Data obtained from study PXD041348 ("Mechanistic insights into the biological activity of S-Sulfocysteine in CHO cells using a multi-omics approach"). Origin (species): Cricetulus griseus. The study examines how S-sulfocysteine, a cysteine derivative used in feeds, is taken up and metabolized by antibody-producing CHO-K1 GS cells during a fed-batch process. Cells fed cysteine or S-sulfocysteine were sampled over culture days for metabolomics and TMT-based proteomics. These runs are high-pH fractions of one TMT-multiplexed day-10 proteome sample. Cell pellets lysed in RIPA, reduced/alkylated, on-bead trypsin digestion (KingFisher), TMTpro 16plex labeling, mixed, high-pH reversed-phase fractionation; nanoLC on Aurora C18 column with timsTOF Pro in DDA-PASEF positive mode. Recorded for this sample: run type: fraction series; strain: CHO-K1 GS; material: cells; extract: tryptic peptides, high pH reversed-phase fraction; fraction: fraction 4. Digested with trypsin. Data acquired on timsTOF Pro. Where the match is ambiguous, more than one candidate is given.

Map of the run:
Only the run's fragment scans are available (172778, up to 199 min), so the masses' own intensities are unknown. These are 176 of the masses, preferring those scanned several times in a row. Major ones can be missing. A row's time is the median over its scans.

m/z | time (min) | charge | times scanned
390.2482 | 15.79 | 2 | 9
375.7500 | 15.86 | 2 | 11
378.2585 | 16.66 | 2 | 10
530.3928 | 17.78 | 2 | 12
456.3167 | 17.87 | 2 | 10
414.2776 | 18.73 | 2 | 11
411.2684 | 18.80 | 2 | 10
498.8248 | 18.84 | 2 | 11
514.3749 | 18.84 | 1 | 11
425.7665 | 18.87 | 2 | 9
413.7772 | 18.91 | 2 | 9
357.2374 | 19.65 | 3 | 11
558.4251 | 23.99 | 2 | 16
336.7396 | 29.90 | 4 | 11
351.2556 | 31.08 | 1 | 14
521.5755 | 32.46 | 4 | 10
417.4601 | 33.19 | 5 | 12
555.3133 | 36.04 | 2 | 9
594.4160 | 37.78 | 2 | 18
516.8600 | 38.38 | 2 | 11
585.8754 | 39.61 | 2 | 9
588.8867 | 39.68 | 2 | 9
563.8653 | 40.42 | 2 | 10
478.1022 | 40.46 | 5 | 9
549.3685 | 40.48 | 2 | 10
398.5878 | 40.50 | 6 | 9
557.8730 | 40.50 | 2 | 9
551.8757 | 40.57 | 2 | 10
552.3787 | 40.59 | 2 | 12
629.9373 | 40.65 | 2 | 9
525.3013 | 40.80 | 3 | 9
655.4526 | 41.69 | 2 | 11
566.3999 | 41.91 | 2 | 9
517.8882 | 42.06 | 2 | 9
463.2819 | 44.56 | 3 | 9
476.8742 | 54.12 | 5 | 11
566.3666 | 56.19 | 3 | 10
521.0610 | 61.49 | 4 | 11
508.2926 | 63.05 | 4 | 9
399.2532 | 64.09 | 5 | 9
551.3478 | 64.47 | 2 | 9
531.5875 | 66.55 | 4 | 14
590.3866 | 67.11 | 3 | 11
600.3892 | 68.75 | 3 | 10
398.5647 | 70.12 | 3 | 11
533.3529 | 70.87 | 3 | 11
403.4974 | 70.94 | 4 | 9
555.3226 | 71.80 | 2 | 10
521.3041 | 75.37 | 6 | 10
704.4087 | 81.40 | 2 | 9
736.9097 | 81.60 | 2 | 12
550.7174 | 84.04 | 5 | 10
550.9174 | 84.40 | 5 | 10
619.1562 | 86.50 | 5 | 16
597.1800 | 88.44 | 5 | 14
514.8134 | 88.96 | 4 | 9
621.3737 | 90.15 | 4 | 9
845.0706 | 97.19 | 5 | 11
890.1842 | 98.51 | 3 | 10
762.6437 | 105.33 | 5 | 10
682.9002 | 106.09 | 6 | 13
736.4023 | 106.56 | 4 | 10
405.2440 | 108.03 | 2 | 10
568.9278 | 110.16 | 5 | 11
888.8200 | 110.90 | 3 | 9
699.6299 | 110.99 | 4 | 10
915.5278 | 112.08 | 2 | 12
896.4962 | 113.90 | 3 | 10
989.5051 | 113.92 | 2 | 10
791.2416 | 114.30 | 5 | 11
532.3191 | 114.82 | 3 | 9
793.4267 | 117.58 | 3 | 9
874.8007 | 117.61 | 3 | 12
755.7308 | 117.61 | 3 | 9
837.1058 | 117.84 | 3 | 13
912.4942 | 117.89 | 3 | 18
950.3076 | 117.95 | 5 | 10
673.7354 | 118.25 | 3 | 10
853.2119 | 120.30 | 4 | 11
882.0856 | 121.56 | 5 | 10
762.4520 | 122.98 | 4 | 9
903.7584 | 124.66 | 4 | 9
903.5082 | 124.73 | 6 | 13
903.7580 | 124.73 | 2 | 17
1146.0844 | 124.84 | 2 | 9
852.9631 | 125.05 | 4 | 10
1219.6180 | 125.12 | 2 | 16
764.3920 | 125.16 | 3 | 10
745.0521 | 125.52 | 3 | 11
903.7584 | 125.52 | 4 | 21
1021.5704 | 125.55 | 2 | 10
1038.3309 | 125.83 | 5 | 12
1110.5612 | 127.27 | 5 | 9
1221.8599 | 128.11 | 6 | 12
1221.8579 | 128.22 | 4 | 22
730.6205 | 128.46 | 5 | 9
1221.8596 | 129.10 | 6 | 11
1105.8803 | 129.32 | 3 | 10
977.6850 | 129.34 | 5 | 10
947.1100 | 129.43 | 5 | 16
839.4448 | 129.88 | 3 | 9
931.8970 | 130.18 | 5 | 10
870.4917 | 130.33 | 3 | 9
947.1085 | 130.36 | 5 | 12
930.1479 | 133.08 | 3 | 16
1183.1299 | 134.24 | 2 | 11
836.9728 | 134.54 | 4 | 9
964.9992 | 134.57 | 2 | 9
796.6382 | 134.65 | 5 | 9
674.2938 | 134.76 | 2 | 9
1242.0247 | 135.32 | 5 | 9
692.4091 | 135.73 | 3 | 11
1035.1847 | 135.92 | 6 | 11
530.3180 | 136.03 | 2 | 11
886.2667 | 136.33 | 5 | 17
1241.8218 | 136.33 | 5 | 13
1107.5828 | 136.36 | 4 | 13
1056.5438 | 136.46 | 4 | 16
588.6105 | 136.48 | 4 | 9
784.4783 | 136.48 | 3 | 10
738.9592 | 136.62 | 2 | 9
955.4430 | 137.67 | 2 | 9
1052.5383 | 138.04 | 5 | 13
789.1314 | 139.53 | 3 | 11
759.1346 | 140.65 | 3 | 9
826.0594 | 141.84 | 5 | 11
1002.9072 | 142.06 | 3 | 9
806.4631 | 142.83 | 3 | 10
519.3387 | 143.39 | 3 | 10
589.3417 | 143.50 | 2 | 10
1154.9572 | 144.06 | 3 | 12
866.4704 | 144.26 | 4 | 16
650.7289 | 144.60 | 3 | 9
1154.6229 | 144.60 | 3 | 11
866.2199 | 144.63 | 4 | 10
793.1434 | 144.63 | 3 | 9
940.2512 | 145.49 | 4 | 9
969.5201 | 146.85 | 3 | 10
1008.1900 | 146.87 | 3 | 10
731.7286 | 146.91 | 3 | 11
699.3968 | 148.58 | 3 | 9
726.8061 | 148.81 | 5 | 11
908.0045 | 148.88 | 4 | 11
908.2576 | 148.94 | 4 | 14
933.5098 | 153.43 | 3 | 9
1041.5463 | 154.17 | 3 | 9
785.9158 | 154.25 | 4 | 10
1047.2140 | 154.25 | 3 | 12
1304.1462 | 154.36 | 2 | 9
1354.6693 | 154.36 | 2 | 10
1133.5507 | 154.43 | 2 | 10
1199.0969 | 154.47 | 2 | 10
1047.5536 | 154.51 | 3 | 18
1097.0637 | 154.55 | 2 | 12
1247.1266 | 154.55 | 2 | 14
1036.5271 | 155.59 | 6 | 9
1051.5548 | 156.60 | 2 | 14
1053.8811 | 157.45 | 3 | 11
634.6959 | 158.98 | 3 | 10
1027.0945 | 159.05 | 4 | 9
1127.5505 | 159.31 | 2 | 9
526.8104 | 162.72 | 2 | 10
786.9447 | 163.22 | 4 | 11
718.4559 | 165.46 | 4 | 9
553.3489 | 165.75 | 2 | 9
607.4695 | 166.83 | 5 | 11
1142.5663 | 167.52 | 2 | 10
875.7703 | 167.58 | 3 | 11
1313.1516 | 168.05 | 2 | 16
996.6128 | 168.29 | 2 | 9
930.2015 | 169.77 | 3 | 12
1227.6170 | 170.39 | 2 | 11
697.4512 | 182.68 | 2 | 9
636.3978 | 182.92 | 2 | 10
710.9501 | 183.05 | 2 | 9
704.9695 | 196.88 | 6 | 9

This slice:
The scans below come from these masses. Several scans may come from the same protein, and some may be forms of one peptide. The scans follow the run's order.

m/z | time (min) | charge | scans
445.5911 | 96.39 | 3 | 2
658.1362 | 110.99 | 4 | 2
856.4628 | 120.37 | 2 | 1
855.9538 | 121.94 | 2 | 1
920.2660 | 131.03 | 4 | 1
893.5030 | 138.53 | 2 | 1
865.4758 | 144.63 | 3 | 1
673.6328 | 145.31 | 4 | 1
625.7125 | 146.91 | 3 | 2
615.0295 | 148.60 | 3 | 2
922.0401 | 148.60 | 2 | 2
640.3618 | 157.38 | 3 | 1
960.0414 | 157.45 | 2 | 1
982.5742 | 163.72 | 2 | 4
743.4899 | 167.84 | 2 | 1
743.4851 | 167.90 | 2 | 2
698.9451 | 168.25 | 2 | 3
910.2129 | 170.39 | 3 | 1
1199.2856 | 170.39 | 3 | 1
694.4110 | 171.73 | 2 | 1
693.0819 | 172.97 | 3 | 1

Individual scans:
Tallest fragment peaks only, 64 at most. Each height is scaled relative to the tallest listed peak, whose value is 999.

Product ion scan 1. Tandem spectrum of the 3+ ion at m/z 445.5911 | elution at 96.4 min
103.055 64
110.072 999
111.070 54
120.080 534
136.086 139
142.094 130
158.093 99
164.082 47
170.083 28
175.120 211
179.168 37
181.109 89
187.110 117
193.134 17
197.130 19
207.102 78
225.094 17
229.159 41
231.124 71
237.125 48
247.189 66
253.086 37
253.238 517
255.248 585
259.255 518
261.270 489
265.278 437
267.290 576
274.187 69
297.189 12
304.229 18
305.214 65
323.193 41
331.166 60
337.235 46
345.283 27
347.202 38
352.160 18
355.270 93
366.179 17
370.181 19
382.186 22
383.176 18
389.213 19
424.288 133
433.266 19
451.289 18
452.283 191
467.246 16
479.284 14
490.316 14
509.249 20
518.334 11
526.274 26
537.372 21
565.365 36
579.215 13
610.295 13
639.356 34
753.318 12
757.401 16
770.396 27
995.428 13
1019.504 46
Plausible peptides:
* [+304.2071]-FIMLHDVR (99%)
From: Trafficking protein particle complex subunit 2 (I79_017134, G3I184)
Peak annotations: Imm-H (110.072), Imm-F (120.080), y1-17 (158.093), y1 (175.120), y2 (274.187), cleaved tag (305.214), internal HDV (352.160), internal LHD (366.179), y3 (389.213), a1 (424.288), b1 (452.283), y4-17 (509.249), y4 (526.274), a2 (537.372), b2 (565.365), y5 (639.356), y6 (770.396)

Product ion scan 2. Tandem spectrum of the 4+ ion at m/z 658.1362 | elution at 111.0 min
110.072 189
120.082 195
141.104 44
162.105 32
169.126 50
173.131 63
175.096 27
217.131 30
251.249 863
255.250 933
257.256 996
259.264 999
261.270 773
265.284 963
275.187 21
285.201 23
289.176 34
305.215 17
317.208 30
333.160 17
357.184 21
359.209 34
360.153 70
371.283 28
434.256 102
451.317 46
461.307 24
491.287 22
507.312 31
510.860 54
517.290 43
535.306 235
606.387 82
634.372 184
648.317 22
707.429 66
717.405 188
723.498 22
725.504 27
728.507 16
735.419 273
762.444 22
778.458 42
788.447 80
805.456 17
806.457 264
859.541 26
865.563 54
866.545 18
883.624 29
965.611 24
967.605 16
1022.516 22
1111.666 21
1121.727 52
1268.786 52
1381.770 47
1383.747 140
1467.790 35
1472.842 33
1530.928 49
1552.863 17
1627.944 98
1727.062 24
Plausible peptides:
* [+304.2071]-ETVTAPVPFDFTHK[+304.2071]K[+304.2071] (99%)
From: Elongation factor G, mitochondrial (Gfm1, G3I518)
Peak annotations: Imm-H (110.072), Imm-F (120.082), cleaved tag (305.215), internal PFD (360.153), b1 (434.256), y1 (451.317), a2 (507.312), b2-18 (517.290), b2 (535.306), b3 (634.372), a4 (707.429), b4-18 (717.405), b4 (735.419), a5 (778.458), b5-18 (788.447), b5 (806.457), y2 (883.624), y4 (1121.727), y5 (1268.786), y8 (1627.944)

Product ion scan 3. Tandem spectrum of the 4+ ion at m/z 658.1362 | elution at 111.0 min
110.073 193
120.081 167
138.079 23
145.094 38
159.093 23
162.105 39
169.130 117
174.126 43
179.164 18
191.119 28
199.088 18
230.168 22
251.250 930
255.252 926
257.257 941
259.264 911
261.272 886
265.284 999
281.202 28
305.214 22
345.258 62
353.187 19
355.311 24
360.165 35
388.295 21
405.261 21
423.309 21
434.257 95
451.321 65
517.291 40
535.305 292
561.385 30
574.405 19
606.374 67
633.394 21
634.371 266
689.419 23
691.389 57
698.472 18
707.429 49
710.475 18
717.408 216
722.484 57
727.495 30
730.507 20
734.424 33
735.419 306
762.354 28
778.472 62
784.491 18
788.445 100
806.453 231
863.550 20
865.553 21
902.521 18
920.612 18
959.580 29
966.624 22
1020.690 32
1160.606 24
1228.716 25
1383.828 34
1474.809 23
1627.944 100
The same precursor as scan 2 and at about the same time. Recurring here: that scan's b1, b2, b3, b4, b5, y1 and y8.
Plausible peptides:
* [+304.2071]-ETVTAPVPFDFTHK[+304.2071]K[+304.2071] (99%)
From: Elongation factor G, mitochondrial (Gfm1, G3I518)
Peak annotations: Imm-H (110.073), Imm-F (120.081), cleaved tag (305.214), b1 (434.257), y1 (451.321), b2-18 (517.291), b2 (535.305), a3 (606.374), b3 (634.371), a4 (707.429), b4-18 (717.408), b4 (735.419), b5-18 (788.445), b5 (806.453), y3 (1020.690), y6 (1383.828), y8 (1627.944)

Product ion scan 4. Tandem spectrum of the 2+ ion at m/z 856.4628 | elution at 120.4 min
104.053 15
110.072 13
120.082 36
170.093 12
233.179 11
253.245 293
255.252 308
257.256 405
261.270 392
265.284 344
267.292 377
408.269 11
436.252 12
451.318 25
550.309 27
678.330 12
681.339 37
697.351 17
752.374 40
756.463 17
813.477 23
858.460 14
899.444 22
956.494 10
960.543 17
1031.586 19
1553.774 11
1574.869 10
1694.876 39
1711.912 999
Plausible peptides:
* [+304.2071]-MNMAFGGTFK[+304.2071] (90%)
From: Phospholipid transfer protein (Pltp, G3H8V4)
Peak annotations: Imm-M (104.053), Imm-F (120.082), b1 (436.252), y1 (451.318), b3 (681.339), b4 (752.374), y4 (756.463), y5 (813.477), b5 (899.444), y6 (960.543), y7 (1031.586), prec (1711.912)

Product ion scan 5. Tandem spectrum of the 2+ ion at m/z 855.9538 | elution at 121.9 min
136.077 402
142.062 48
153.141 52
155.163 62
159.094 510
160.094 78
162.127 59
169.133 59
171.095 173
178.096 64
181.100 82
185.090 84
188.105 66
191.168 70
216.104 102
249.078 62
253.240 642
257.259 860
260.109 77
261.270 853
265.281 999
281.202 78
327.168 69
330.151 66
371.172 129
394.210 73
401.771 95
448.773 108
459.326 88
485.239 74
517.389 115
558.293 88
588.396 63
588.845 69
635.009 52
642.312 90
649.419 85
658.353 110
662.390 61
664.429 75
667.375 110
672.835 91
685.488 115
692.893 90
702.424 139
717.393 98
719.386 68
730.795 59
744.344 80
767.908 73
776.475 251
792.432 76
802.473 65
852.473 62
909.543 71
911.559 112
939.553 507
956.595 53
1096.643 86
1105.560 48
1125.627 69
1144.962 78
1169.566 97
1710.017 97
Plausible peptides: no confident match

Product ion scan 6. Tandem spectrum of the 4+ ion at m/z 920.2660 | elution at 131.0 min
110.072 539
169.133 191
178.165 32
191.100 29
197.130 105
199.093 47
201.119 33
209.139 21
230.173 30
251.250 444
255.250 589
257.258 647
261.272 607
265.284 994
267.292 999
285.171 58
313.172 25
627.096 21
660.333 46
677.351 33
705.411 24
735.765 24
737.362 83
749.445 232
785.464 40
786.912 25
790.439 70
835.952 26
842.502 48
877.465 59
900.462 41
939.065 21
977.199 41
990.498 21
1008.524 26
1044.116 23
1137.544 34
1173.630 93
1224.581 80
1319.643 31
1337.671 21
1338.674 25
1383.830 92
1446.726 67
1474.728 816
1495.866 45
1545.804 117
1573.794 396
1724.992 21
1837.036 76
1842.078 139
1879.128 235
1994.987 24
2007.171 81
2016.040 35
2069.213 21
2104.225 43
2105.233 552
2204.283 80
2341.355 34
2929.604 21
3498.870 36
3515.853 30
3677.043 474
Plausible peptides:
* [+304.2071]-NNSGLSMESIHVPEPVISVAMK[+304.2071]PSNK[+304.2071] (90%)
From: Elongation factor G, mitochondrial (Gfm1, G3I518)
Peak annotations: Imm-H (110.072), b4-17 (660.333), b4 (677.351), y4 (749.445), y9(2+) (785.464), b5 (790.439), b6 (877.465), b14(2+) (900.462), b22(3+) (977.199), b7-18 (990.498), b7 (1008.524), y14-18(2+) (1044.116), b8 (1137.544), b9 (1224.581), b10-18 (1319.643), b10 (1337.671), b10+i (1338.674), y7 (1383.830), a11 (1446.726), b11 (1474.728), a12 (1545.804), b12 (1573.794), y12 (1879.128), y14 (2105.233), y15 (2204.283), y16 (2341.355), b22 (2929.604)

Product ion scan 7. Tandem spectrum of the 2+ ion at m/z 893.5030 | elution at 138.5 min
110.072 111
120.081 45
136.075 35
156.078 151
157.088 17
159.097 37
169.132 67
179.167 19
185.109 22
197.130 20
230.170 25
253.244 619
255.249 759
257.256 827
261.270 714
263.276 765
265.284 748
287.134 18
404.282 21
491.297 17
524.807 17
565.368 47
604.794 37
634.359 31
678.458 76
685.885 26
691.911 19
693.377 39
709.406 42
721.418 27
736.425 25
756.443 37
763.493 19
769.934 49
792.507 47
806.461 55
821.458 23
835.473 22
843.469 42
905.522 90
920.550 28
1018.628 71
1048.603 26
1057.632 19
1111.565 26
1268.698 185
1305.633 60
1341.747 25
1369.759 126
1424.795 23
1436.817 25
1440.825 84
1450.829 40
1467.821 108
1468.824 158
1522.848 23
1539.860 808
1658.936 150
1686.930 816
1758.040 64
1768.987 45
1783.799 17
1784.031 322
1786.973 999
Plausible peptides:
* [+304.2071]-FLLNQQIC[+57.0215]PVLH (45%)
From: Phospholipid transfer protein (Pltp, G3H8V4), if the peptide is right
Peak annotations: Imm-H (110.072), Imm-F (120.081), y1 (156.078), b2 (565.368), b3 (678.458), b4 (792.507), b5 (920.550), b6 (1048.603)

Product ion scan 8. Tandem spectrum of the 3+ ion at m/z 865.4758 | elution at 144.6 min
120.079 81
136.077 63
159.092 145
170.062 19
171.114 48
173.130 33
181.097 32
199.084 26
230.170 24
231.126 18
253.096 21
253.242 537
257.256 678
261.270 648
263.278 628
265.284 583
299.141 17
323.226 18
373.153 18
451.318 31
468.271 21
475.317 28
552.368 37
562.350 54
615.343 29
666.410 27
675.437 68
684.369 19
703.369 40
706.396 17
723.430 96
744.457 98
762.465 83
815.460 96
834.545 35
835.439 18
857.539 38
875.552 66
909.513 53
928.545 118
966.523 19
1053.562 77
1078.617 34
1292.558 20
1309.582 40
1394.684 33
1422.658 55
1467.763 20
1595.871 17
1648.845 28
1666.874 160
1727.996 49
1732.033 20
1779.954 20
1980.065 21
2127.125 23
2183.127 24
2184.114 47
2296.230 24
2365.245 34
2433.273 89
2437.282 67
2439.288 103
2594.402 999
Plausible peptides:
* [+304.2071]-YFSLIPTGFADEDINK[+304.2071]R (90%)
From: ethanolamine kinase (Etnk1, A0A8C2QIT6)
Peak annotations: Imm-F (120.079), Imm-Y (136.077), b1 (468.271), b2 (615.343), b3-18 (684.369), b4 (815.460), y4 (834.545), b5 (928.545), y6 (1078.617), y12-18 (1648.845), y12 (1666.874), y13 (1779.954), y15 (1980.065), y16 (2127.125), prec (2594.402)

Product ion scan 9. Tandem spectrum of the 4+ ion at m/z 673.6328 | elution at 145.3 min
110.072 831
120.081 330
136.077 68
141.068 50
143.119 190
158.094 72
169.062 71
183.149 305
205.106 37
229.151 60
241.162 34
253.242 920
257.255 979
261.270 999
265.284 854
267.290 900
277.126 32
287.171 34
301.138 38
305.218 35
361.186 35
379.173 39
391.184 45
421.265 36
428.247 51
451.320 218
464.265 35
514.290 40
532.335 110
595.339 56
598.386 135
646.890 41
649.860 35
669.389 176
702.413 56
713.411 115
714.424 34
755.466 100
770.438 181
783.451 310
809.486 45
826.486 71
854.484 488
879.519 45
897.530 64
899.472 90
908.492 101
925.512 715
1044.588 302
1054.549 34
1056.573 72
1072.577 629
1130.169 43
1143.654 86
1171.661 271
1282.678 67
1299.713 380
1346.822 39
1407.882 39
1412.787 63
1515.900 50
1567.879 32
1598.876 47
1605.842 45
Plausible peptides:
* [+304.2071]-LNHNAAFVQIPIGLEGDFK[+304.2071] (99%)
From: Elongation factor G, mitochondrial (Gfm1, G3I518)
Peak annotations: Imm-H (110.072), Imm-F (120.081), y1 (451.320), b2 (532.335), y2 (598.386), b3 (669.389), y3 (713.411), y4 (770.438), b4 (783.451), a5 (826.486), b5 (854.484), y5 (899.472), b6-17 (908.492), b6 (925.512), a7 (1044.588), b7 (1072.577), a8 (1143.654), b8 (1171.661), b9-17 (1282.678), b9 (1299.713), b10 (1412.787)

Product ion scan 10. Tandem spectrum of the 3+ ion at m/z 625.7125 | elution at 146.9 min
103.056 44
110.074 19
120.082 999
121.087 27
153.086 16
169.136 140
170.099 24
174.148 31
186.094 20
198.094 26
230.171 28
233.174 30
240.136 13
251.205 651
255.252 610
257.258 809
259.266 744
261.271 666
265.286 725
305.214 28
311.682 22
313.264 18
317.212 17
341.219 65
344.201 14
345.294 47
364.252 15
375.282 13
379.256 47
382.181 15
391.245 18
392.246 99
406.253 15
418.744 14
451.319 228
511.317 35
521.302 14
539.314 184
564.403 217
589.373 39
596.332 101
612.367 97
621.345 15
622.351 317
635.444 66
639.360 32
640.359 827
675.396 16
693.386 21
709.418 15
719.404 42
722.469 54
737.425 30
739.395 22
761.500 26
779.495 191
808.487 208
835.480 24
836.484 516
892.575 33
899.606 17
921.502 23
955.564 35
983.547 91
Plausible peptides:
* [+304.2071]-SFTPVFLGSALK[+304.2071] (99%)
From: Elongation factor G, mitochondrial (Gfm1, G3I518)
Peak annotations: Imm-F (120.082), Imm-F+i (121.087), cleaved tag (305.214), a1 (364.252), b1 (392.246), y1 (451.319), a2 (511.317), b2-18 (521.302), b2 (539.314), y2 (564.403), a3 (612.367), b3-18 (622.351), y3 (635.444), b3 (640.359), a4 (709.418), b4-18 (719.404), y4 (722.469), b4 (737.425), y5 (779.495), a5 (808.487), b5 (836.484), y6 (892.575), b6 (983.547)

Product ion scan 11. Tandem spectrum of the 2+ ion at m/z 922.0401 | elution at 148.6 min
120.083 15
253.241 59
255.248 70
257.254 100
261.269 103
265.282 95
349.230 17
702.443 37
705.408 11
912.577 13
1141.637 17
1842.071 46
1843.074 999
Plausible peptides:
* [+304.2071]-GVQIPLPEGINFVR (60%)
From: Phospholipid transfer protein (Pltp, G3H8V4), if the peptide is right
Peak annotations: Imm-F (120.083), b4 (702.443), y6 (705.408), b6 (912.577), y10 (1141.637), prec (1843.074)

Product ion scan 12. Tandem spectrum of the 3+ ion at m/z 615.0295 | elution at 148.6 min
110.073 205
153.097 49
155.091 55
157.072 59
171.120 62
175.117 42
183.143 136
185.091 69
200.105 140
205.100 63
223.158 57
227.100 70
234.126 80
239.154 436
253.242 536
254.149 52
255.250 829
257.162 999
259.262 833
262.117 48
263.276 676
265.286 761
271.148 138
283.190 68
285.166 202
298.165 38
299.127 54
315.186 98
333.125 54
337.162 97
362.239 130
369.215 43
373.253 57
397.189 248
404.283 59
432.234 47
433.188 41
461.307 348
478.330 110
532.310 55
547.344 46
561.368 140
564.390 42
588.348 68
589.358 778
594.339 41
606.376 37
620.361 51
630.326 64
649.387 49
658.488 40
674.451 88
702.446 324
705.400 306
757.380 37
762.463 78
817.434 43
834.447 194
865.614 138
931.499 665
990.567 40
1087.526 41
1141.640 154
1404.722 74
Plausible peptides:
* [+304.2071]-GVQIPLPEGINFVR (99%)
From: Phospholipid transfer protein (Pltp, G3H8V4)
Peak annotations: y1 (175.117), y2-17 (257.162), b1 (362.239), b2 (461.307), a3 (561.368), b3 (589.358), a4 (674.451), b4 (702.446), y6 (705.400), y7-17 (817.434), y7 (834.447), y8 (931.499), y10 (1141.640)

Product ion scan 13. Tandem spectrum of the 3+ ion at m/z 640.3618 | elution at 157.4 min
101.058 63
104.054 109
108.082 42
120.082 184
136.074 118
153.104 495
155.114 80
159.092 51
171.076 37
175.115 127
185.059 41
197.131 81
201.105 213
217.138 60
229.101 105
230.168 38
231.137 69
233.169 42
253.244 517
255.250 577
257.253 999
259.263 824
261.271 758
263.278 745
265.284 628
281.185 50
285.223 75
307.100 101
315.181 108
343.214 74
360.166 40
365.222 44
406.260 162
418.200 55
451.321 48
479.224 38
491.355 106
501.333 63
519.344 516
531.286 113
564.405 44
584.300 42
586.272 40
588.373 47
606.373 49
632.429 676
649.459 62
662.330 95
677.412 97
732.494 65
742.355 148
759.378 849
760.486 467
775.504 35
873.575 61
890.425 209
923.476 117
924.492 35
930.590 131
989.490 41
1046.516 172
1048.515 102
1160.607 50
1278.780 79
Plausible peptides:
* [+304.2071]-TLLQIGVMPMLNER (99%)
From: Phospholipid transfer protein (Pltp, G3H8V4)
Peak annotations: Imm-M (104.054), b1 (406.260), y3 (418.200), a2 (491.355), b2-18 (501.333), b2 (519.344), y4 (531.286), b3 (632.429), y5 (662.330), a4 (732.494), y6-17 (742.355), y6 (759.378), b4 (760.486), b5 (873.575), y7 (890.425), b6 (930.590), y8 (989.490), y9 (1046.516)

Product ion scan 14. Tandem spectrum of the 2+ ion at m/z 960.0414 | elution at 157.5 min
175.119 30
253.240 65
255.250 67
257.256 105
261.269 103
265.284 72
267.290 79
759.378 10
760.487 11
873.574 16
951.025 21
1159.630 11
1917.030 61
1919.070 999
Same neutral mass as scan 13, in a different charge state and at about the same time. Recurring here: that scan's b4, b5 and y6.
Plausible peptides:
* [+304.2071]-TLLQIGVMPMLNER (90%)
From: Phospholipid transfer protein (Pltp, G3H8V4)
Peak annotations: y1 (175.119), y6 (759.378), b4 (760.487), b5 (873.574), prec-18(2+) (951.025), prec (1919.070)

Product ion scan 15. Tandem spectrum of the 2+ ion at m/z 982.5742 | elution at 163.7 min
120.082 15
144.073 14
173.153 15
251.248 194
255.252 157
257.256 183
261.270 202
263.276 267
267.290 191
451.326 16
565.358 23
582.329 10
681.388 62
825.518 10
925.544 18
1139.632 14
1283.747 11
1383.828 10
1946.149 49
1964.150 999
Plausible peptides:
* [+304.2071]-YNVPFLTFINK[+304.2071] (90%)
From: Elongation factor G, mitochondrial (Gfm1, G3I518)
Peak annotations: Imm-F (120.082), y1 (451.326), y2 (565.358), b2 (582.329), b3 (681.388), y4 (825.518), b7 (1139.632), y8 (1283.747), prec (1964.150)

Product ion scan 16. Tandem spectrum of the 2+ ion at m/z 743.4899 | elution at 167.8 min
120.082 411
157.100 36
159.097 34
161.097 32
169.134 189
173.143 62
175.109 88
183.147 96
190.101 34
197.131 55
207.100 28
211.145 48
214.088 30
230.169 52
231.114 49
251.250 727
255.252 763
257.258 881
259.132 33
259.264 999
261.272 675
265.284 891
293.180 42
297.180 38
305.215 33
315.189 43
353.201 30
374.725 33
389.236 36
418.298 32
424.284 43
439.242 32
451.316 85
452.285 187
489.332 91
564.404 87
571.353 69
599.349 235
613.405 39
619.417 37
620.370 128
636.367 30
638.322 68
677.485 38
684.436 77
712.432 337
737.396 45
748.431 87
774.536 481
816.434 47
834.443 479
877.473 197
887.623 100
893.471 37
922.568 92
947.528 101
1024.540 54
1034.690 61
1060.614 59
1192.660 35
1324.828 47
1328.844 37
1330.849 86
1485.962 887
Plausible peptides:
* [+304.2071]-FFLPLLK[+304.2071] (85%)
Peak annotations: Imm-F (120.082), cleaved tag (305.215), a1 (424.284), y1 (451.316), b1 (452.285), y2 (564.404), a2 (571.353), b2 (599.349), y3 (677.485), a3 (684.436), b3 (712.432), y4 (774.536), y5 (887.623), b5 (922.568), y6 (1034.690), prec (1485.962)
Likely also present: [+304.2071]-LAMQEFM[+15.9949]ILPVGASTFR (3+), giving b2 (489.332), b3 (620.370), y6 (638.322), y7 (737.396), b4 (748.431), y8 (834.443), b5 (877.473), y9 (947.528), b6 (1024.540), y10 (1060.614)

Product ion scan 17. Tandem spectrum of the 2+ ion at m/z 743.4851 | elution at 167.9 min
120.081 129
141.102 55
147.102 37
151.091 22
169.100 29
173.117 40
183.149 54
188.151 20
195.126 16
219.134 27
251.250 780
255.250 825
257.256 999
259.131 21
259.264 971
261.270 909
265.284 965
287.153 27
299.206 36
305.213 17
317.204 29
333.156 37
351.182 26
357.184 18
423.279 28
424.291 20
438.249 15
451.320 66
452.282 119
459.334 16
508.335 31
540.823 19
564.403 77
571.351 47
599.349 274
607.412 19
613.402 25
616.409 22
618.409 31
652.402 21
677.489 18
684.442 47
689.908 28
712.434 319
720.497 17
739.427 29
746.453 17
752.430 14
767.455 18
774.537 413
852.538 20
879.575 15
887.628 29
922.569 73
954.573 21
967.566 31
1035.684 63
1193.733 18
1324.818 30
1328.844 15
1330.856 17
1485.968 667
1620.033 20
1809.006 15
The same precursor as scan 16 and at about the same time. Shared peaks include scan 16's b2, b3, b5, y1, y2, y3, y4 and y5.
Plausible peptides:
* [+304.2071]-FFLPLLK[+304.2071] (85%)
Peak annotations: Imm-F (120.081), cleaved tag (305.213), a1 (424.291), y1 (451.320), b1 (452.282), y2 (564.403), a2 (571.351), b2 (599.349), y3 (677.489), a3 (684.442), b3 (712.434), y4 (774.537), y5 (887.628), b5 (922.569), prec (1485.968)

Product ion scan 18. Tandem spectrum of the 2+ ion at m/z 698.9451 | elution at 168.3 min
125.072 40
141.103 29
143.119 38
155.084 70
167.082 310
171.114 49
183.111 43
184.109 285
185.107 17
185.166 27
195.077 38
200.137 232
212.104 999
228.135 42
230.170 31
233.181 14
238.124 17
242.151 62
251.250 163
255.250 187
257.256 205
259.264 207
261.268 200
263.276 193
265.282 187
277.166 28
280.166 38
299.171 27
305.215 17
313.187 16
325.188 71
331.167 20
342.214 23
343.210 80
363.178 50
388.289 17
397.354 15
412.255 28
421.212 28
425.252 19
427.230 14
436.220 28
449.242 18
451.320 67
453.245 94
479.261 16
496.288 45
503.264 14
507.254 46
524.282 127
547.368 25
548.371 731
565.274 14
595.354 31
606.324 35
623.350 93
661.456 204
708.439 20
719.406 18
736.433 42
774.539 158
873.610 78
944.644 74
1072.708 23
Plausible peptides:
* [+304.2071]-FGNILPK[+304.2071] (95%)
From: ATP-binding cassette sub-family A member 12 isoform X2 (Abca12, A0A9J7K438)
Peak annotations: cleaved tag (305.215), y1 (451.320), y2 (548.371), a3 (595.354), b3-17 (606.324), b3 (623.350), y3 (661.456), a4 (708.439), b4-17 (719.406), b4 (736.433), y4 (774.539)

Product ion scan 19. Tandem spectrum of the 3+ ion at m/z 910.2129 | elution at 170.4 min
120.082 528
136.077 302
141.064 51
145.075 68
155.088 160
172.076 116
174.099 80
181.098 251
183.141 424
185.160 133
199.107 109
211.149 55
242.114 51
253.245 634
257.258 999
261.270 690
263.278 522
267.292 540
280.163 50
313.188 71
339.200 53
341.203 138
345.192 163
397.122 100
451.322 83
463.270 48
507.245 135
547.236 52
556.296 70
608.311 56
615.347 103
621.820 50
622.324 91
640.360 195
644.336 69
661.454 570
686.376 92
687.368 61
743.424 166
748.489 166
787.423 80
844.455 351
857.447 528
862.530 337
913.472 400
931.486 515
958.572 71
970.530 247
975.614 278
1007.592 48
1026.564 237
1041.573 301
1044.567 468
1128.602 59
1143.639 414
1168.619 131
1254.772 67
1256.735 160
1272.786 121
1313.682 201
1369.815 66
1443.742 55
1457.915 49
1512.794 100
Plausible peptides:
* [+304.2071]-ATYFGSIVLLSPTVINSPLK[+304.2071] (99%)
From: Phospholipid transfer protein (Pltp, G3H8V4)
Peak annotations: Imm-F (120.082), Imm-Y (136.077), y1 (451.322), b3 (640.360), y3 (661.454), y4 (748.489), b4 (787.423), b5 (844.455), y5 (862.530), b6-18 (913.472), b6 (931.486), y6 (975.614), b7-18 (1026.564), b7 (1044.567), b8 (1143.639), y9-18 (1254.772), b9 (1256.735), y9 (1272.786), b10 (1369.815)

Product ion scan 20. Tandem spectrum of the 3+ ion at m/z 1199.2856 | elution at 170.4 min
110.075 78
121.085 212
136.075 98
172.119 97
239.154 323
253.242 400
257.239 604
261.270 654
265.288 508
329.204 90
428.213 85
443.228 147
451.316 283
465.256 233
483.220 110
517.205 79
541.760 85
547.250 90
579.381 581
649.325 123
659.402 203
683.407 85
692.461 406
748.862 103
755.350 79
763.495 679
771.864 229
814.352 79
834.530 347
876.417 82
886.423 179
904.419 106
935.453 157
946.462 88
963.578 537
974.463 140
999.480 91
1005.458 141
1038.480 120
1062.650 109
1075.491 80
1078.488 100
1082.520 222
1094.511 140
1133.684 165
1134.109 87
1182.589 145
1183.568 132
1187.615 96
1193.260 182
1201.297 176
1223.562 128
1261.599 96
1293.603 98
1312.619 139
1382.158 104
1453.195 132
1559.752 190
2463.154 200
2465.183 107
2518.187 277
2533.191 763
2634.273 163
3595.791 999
Plausible peptides:
* [+304.2071]-C[+57.0215]PSGAGTFTFQTTQGNDIFQAVEAAIQK[+304.2071] (90%)
From: Docking protein 1 (Dok1, G3I7U7)
Peak annotations: internal QAVE (428.213), y1 (451.316), y2 (579.381), b3 (649.325), y3 (692.461), y4 (763.495), y5 (834.530), b7 (935.453), y6 (963.578), y7 (1062.650), b8 (1082.520), y8 (1133.684), b9 (1183.568), prec-18(3+) (1193.260), b10-18 (1312.619), b12 (1559.752), b20 (2463.154)

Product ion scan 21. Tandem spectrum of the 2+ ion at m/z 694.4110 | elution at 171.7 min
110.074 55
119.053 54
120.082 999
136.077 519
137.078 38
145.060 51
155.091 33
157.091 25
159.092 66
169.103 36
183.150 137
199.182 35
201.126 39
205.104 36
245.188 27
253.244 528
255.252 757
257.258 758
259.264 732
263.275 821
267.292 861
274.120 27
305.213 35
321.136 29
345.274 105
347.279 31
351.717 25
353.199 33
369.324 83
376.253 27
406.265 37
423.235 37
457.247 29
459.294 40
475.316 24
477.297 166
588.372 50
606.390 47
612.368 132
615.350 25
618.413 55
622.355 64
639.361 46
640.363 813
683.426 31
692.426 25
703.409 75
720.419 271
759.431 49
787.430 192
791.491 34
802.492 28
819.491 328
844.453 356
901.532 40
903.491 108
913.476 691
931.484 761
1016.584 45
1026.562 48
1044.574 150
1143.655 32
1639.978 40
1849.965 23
Relative to scan 19, this peptide measures about 1340.81 Da lighter. The peaks in common include that scan's b3, b4, b5, b6, b7 and b8.
Plausible peptides:
* [+304.2071]-ATYFGSIVLL (99%)
From: Phospholipid transfer protein (Pltp, G3H8V4)
Peak annotations: Imm-F (120.082), Imm-Y (136.077), internal GS (145.060), y2 (245.188), cleaved tag (305.213), b1 (376.253), b2-18 (459.294), b2 (477.297), a3 (612.368), b3-18 (622.355), b3 (640.363), a4 (759.431), b4 (787.430), b5 (844.453), a6 (903.491), b6-18 (913.476), b6 (931.484), b7-18 (1026.562), b7 (1044.574), b8 (1143.655)

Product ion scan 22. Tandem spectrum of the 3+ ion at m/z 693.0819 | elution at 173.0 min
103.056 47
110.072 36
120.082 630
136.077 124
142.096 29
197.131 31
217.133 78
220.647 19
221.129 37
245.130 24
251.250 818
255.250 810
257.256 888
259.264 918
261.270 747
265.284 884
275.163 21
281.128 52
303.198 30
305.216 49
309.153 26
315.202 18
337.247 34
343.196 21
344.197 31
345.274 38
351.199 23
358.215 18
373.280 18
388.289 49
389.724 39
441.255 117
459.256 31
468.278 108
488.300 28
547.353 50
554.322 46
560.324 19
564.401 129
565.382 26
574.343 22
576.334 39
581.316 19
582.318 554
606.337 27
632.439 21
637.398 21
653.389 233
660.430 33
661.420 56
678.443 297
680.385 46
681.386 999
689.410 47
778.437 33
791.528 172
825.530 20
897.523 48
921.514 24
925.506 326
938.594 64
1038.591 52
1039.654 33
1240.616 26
Compared with scan 15, the neutral mass is about 113.09 Da heavier. The peaks in common include that scan's b2 and b3. Moved by the same mass: that scan's y2 to 678.443 (y3 here), y4 to 938.594 (y5 here).
Plausible peptides:
* [+304.2071]-YNVPFLTFINK[+304.2071]L (99%)
From: Elongation factor G, mitochondrial (Gfm1, G3I518)
Peak annotations: Imm-F (120.082), Imm-Y (136.077), internal VPF (344.197), internal PFLT (459.256), b1 (468.278), a2 (554.322), y2 (564.401), b2 (582.318), a3 (653.389), y3-18 (660.430), y3-17 (661.420), y3 (678.443), b3 (681.386), b4 (778.437), y4 (791.528), b5 (925.506), y5 (938.594), b6 (1038.591)

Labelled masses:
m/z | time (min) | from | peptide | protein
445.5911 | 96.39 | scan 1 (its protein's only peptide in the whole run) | [+304.2071]-FIMLHDVR | Trafficking protein particle complex subunit 2 (G3I184) (rests on one peptide)
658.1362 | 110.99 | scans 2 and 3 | [+304.2071]-ETVTAPVPFDFTHK[+304.2071]K[+304.2071] | Gfm1
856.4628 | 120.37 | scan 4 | [+304.2071]-MNMAFGGTFK[+304.2071] | Pltp
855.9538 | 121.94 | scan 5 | unlabelled | -
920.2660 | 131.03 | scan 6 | [+304.2071]-NNSGLSMESIHVPEPVISVAMK[+304.2071]PSNK[+304.2071] | Gfm1
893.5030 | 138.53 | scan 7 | [+304.2071]-FLLNQQIC[+57.0215]PVLH (only a guess) | Pltp, if the peptide is right
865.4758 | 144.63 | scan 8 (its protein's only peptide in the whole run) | [+304.2071]-YFSLIPTGFADEDINK[+304.2071]R | Etnk1 (rests on one peptide)
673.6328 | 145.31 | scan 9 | [+304.2071]-LNHNAAFVQIPIGLEGDFK[+304.2071] | Gfm1
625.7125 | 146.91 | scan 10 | [+304.2071]-SFTPVFLGSALK[+304.2071] | Gfm1
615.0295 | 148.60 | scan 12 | [+304.2071]-GVQIPLPEGINFVR | Pltp
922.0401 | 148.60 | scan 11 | [+304.2071]-GVQIPLPEGINFVR (uncertain) | Pltp, if the peptide is right
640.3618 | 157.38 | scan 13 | [+304.2071]-TLLQIGVMPMLNER | Pltp
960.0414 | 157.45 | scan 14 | [+304.2071]-TLLQIGVMPMLNER | Pltp
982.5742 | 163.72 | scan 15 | [+304.2071]-YNVPFLTFINK[+304.2071] | Gfm1
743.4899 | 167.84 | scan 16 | [+304.2071]-FFLPLLK[+304.2071] | -
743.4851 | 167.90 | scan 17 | [+304.2071]-FFLPLLK[+304.2071] | -
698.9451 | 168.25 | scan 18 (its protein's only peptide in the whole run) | [+304.2071]-FGNILPK[+304.2071] | Abca12 (rests on one peptide)
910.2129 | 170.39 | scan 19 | [+304.2071]-ATYFGSIVLLSPTVINSPLK[+304.2071] | Pltp
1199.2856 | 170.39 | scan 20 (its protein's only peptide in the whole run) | [+304.2071]-C[+57.0215]PSGAGTFTFQTTQGNDIFQAVEAAIQK[+304.2071] | Dok1 (rests on one peptide)
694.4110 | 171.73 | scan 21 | [+304.2071]-ATYFGSIVLL | Pltp
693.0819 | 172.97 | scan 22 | [+304.2071]-YNVPFLTFINK[+304.2071]L | Gfm1

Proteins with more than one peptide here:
- Scans 2, 3, 6, 9, 10, 15 and 22: 6 peptides of Elongation factor G, mitochondrial (Gfm1, G3I518). These scans cover residues 166-177, 195-213, 292-303, 435-460 and 527-541 of its 751 residues.
- Scans 4, 12, 13, 14, 19 and 21: 5 peptides of Phospholipid transfer protein (Pltp, G3H8V4). These scans cover residues 153-162, 305-324, 416-429 and 433-446 of its 493 residues. Scans 7 and 11 may belong here too.